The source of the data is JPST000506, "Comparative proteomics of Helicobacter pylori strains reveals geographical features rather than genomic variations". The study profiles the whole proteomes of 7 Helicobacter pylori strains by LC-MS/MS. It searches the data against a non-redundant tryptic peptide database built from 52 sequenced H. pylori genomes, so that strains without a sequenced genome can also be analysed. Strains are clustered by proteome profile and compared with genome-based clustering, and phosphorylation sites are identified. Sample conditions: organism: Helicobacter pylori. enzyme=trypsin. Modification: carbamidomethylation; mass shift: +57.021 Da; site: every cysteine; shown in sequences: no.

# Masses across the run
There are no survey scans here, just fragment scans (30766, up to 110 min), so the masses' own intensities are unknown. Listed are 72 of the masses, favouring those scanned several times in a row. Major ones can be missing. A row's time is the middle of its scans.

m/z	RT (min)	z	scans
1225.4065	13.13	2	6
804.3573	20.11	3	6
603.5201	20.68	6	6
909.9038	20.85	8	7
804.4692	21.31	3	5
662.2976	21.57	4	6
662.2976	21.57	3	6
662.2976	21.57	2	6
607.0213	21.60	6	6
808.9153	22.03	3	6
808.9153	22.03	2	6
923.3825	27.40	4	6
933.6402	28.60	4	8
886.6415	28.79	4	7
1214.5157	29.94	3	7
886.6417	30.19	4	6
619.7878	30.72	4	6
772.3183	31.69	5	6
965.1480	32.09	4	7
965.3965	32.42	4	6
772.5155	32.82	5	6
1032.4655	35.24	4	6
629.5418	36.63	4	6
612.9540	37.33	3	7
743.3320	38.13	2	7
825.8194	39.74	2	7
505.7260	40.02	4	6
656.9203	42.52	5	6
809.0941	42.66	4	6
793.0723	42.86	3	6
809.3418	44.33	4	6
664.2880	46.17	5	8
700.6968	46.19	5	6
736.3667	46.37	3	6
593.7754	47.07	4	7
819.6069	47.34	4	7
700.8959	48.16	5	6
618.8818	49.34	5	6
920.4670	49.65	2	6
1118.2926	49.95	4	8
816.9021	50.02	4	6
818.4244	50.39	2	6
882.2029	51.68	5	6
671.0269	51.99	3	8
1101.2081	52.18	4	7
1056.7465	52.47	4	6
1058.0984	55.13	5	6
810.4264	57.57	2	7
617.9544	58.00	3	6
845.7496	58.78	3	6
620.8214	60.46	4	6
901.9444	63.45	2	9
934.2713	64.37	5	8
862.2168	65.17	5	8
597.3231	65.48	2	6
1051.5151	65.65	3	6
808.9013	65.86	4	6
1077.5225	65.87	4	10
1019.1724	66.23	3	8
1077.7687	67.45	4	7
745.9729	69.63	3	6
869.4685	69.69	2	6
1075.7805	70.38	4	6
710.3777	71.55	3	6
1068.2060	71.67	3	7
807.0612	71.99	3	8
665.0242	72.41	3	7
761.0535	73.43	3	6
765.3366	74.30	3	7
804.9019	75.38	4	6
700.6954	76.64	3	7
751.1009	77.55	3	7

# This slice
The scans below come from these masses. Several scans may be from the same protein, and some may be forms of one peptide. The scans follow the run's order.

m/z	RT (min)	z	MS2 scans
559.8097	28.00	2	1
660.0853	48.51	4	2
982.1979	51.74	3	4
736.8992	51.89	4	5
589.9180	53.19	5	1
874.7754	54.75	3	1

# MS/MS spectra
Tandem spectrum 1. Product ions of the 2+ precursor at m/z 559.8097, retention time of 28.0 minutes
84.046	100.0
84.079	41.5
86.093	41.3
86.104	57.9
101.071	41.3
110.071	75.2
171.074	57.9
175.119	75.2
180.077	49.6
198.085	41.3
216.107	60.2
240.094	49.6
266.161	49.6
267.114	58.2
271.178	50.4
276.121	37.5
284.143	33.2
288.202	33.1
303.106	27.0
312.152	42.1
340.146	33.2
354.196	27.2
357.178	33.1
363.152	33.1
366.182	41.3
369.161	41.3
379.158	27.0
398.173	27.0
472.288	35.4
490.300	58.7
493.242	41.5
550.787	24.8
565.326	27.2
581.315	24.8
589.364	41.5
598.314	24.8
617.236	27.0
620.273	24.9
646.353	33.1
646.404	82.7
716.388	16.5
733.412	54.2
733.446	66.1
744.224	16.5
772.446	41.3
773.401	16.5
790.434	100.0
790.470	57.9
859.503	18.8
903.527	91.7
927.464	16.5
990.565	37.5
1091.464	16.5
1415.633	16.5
Identified fragments:
ion	m/z
imm(Q-NH3)	84.046
imm(L/I)	86.093
a1	101.071
y1	175.119
b2-H2O	198.085
y2-NH3	271.178
y2	288.202
b3-NH3	312.152
y4-H2O	472.288
y4	490.300
y5	589.364
y7-NH3	716.388
y7	733.412
y8-H2O	772.446
y8-NH3	773.401
y8	790.434
y9	903.527
b10-NH3	927.464
y10	990.565
First choice: QSLGSGVTTLR (almost certain, 99%)

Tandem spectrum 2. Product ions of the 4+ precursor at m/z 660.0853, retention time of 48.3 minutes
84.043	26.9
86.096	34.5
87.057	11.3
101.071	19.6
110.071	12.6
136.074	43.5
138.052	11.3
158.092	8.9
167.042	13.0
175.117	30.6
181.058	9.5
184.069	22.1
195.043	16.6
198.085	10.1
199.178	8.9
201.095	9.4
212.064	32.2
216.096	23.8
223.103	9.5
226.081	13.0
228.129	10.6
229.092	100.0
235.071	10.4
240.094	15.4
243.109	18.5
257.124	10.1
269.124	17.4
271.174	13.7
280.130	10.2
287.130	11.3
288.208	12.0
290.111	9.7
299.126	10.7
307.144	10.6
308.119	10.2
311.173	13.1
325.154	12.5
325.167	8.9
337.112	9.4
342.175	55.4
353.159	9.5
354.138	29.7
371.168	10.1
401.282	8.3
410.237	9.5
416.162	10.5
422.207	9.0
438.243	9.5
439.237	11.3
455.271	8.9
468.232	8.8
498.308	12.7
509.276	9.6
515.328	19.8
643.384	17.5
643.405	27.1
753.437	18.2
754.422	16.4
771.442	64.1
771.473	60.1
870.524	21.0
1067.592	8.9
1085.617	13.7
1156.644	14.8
Identified fragments:
ion	m/z
imm(Q-NH3)	84.043
imm(L/I)	86.096
a1	87.057
imm(Q)	101.071
imm(Y)	136.074
y1-NH3	158.092
y1	175.117
int. QS-H2O	198.085
a2	201.095
b2-NH3	212.064
int. QS	216.096
b2	229.092
int. QN	243.109
int. QQ	257.124
y2-NH3	271.174
y2	288.208
b3-NH3	325.154
b3	342.175
int. QQN	371.168
y3	401.282
y4-NH3	498.308
b5-NH3	509.276
y4	515.328
y5	643.384
y6-NH3	754.422
y6	771.442
y7	870.524
y9-H2O	1067.592
y9	1085.617
y10	1156.644
First choice: NNILAQSGSYAM[Oxidation]SQANTVQQNILR (highly likely, 90%)

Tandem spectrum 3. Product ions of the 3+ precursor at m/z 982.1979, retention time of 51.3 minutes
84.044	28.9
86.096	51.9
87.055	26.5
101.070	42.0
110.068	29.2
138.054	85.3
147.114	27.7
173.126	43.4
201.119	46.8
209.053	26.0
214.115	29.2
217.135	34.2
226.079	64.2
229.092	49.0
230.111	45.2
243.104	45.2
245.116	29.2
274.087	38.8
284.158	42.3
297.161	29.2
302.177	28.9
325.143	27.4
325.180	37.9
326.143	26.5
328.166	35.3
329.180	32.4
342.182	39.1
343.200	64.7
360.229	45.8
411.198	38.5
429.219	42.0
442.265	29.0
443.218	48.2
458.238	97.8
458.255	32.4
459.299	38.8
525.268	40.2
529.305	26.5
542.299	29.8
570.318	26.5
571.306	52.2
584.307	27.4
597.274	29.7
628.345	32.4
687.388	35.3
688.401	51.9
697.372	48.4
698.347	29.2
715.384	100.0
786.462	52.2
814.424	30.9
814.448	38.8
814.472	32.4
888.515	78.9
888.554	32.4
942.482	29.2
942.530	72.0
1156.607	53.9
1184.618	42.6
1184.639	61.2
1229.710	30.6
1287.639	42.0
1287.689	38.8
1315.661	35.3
Identified fragments:
ion	m/z
imm(Q-NH3)	84.044
imm(L/I)	86.096
imm(N)	87.055
y1	147.114
int. VNN	328.166
int. VQN	342.182
y3-NH3	343.200
y3	360.229
y4-NH3	442.265
b4	458.238
y4	459.299
y5-NH3	570.318
b11-NH3++	584.307
b6	628.345
a7	687.388
y6	688.401
b7-H2O	697.372
b7-NH3	698.347
b7	715.384
b8	814.448
y8	888.515
b9	942.482
b11	1184.618
y11	1229.710
b12	1315.661
First choice: VRSDLGSVQNQMISTVNNISITQVNVK (highly likely, 90%)

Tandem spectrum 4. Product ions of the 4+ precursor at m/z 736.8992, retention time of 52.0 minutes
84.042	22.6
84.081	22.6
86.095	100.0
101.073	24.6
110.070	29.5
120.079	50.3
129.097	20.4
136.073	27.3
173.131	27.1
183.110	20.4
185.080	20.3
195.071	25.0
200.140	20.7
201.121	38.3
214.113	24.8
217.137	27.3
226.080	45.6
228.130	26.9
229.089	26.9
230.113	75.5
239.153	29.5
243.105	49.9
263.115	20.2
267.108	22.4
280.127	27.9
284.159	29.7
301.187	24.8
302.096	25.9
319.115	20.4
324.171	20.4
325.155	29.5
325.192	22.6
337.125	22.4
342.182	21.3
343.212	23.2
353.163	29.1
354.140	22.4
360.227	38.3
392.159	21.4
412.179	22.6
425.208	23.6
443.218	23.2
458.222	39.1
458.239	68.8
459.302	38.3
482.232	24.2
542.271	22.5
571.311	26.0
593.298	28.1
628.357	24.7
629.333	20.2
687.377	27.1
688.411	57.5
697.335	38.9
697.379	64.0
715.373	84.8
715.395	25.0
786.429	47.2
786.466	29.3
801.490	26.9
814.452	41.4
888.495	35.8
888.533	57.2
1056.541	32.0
The same neutral mass as scan 3, at another charge. The peaks in common include scan 3's b4, b6, b7, b8, y3, y4, y6 and y8.
Identified fragments:
ion	m/z
imm(K-NH3)	84.081
imm(L/I)	86.095
imm(Q)	101.073
b2-NH3++	120.079
b2-NH3	239.153
int. VQN	342.182
b3	343.212
y3	360.227
b4	458.239
y4	459.302
b5	571.311
b6	628.357
y6	688.411
b7-H2O	697.379
b7	715.373
y13++	715.395
y7	801.490
b8	814.452
y8	888.533
b10	1056.541
First choice: VRSDLGSVQNQMISTVNNISITQVNVK (highly likely, 90%)

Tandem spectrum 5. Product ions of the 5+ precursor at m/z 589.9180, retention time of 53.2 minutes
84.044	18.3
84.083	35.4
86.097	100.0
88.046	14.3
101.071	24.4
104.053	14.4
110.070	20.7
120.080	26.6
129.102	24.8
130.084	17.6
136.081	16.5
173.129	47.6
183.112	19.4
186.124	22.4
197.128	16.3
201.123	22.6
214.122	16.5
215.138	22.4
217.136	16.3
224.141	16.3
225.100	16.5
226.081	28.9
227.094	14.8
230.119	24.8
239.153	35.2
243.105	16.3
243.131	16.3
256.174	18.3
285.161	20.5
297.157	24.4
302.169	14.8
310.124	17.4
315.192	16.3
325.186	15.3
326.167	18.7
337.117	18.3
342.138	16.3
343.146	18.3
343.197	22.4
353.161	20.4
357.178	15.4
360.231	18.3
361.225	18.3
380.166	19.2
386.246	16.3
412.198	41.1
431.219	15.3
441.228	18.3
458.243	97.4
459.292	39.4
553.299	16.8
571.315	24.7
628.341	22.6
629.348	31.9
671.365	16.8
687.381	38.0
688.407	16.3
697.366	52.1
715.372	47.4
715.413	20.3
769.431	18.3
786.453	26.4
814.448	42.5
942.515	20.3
Identified fragments:
ion	m/z
imm(Q-NH3)	84.044
imm(L/I)	86.097
imm(Q)	101.071
imm(M)	104.053
b2-NH3++	120.080
y1-H2O	129.102
y1-NH3	130.084
int. IS-CO	173.129
int. VN-CO	186.124
int. IS	201.123
int. VN	214.122
b2-NH3	239.153
b2	256.174
y3-NH3	343.197
y3	360.231
b4	458.243
y4	459.292
b5-H2O	553.299
b5	571.315
b6	628.341
b6 isotope	629.348
y6-NH3	671.365
a7	687.381
y6	688.407
b7-H2O	697.366
b7	715.372
y13++	715.413
a8	786.453
b8	814.448
b9	942.515
First choice: VRSDLGSVQNQMISTVNNISITQVNVK with an M+1 precursor (about even, 55%) / VRSDLGSVQNQMISTVN[Deamidated]NISITQVNVK (less likely, 10%) / VRSDLGSVQNQMISTVNN[Deamidated]ISITQVNVK (less likely, 10%) / VRSDLGSVQN[Deamidated]QMISTVNNISITQVNVK (less likely, 10%)
The 1 Da shift has two readings: isotope or deamidation.

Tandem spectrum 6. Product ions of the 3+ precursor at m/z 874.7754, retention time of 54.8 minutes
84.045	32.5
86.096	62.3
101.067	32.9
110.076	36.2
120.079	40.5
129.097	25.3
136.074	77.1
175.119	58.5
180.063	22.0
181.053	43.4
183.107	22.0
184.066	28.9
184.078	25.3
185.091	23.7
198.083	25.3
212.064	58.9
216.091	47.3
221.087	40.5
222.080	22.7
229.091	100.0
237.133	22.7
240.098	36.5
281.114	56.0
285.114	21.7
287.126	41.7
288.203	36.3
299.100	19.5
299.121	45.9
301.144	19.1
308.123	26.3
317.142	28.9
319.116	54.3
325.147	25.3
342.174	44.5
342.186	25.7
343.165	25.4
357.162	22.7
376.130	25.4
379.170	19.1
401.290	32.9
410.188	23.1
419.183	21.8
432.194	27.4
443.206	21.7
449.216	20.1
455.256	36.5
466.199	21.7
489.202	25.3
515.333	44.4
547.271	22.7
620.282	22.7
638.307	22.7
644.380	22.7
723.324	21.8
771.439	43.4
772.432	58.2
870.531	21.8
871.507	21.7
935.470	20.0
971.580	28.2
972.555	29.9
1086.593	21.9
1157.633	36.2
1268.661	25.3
Against scan 2, the neutral mass is about 15.01 Da lighter. Shared peaks include that scan's b2, b3, y1, y2, y3 and y4.
Identified fragments:
ion	m/z
imm(Q-NH3)	84.045
imm(L/I)	86.096
imm(Y)	136.074
y1	175.119
b2-NH3	212.064
b2	229.091
y2	288.203
int. GSY	308.123
b3-NH3	325.147
b3	342.174
y3	401.290
b4	455.256
y4	515.333
y5	644.380
y6	772.432
y7	871.507
y8	972.555
y9	1086.593
y10	1157.633
y11-NH3	1268.661
First choice: NNILAQSGSYAMSQANTVQQ[Deamidated]NILR (more likely than not, 75%) / NNILAQSGSYAMSQANTVQQN[Deamidated]ILR (less likely, 15%) / NNILAQSGSYAMSQANTVQ[Deamidated]QNILR (less likely, 10%)
These differ only in where the modification sits.

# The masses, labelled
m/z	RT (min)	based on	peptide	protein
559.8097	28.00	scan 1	QSLGSGVTTLR	flaA
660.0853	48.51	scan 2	NNILAQSGSYAM[Oxidation]SQANTVQQNILR	flaA
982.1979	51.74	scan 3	VRSDLGSVQNQMISTVNNISITQVNVK	flaA
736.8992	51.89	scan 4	VRSDLGSVQNQMISTVNNISITQVNVK	flaA
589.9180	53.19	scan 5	VRSDLGSVQNQMISTVNNISITQVNVK with an M+1 precursor (uncertain)	flaA
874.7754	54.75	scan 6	NNILAQSGSYAMSQANTVQQ[Deamidated]NILR (site uncertain)	flaA

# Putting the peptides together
- Scans 1, 2, 3, 4, 5 and 6: 3 peptides of Flagellin A (flaA, P0A0S1). These scans cover residues 408-418, 437-463 and 484-507 of its 510 residues.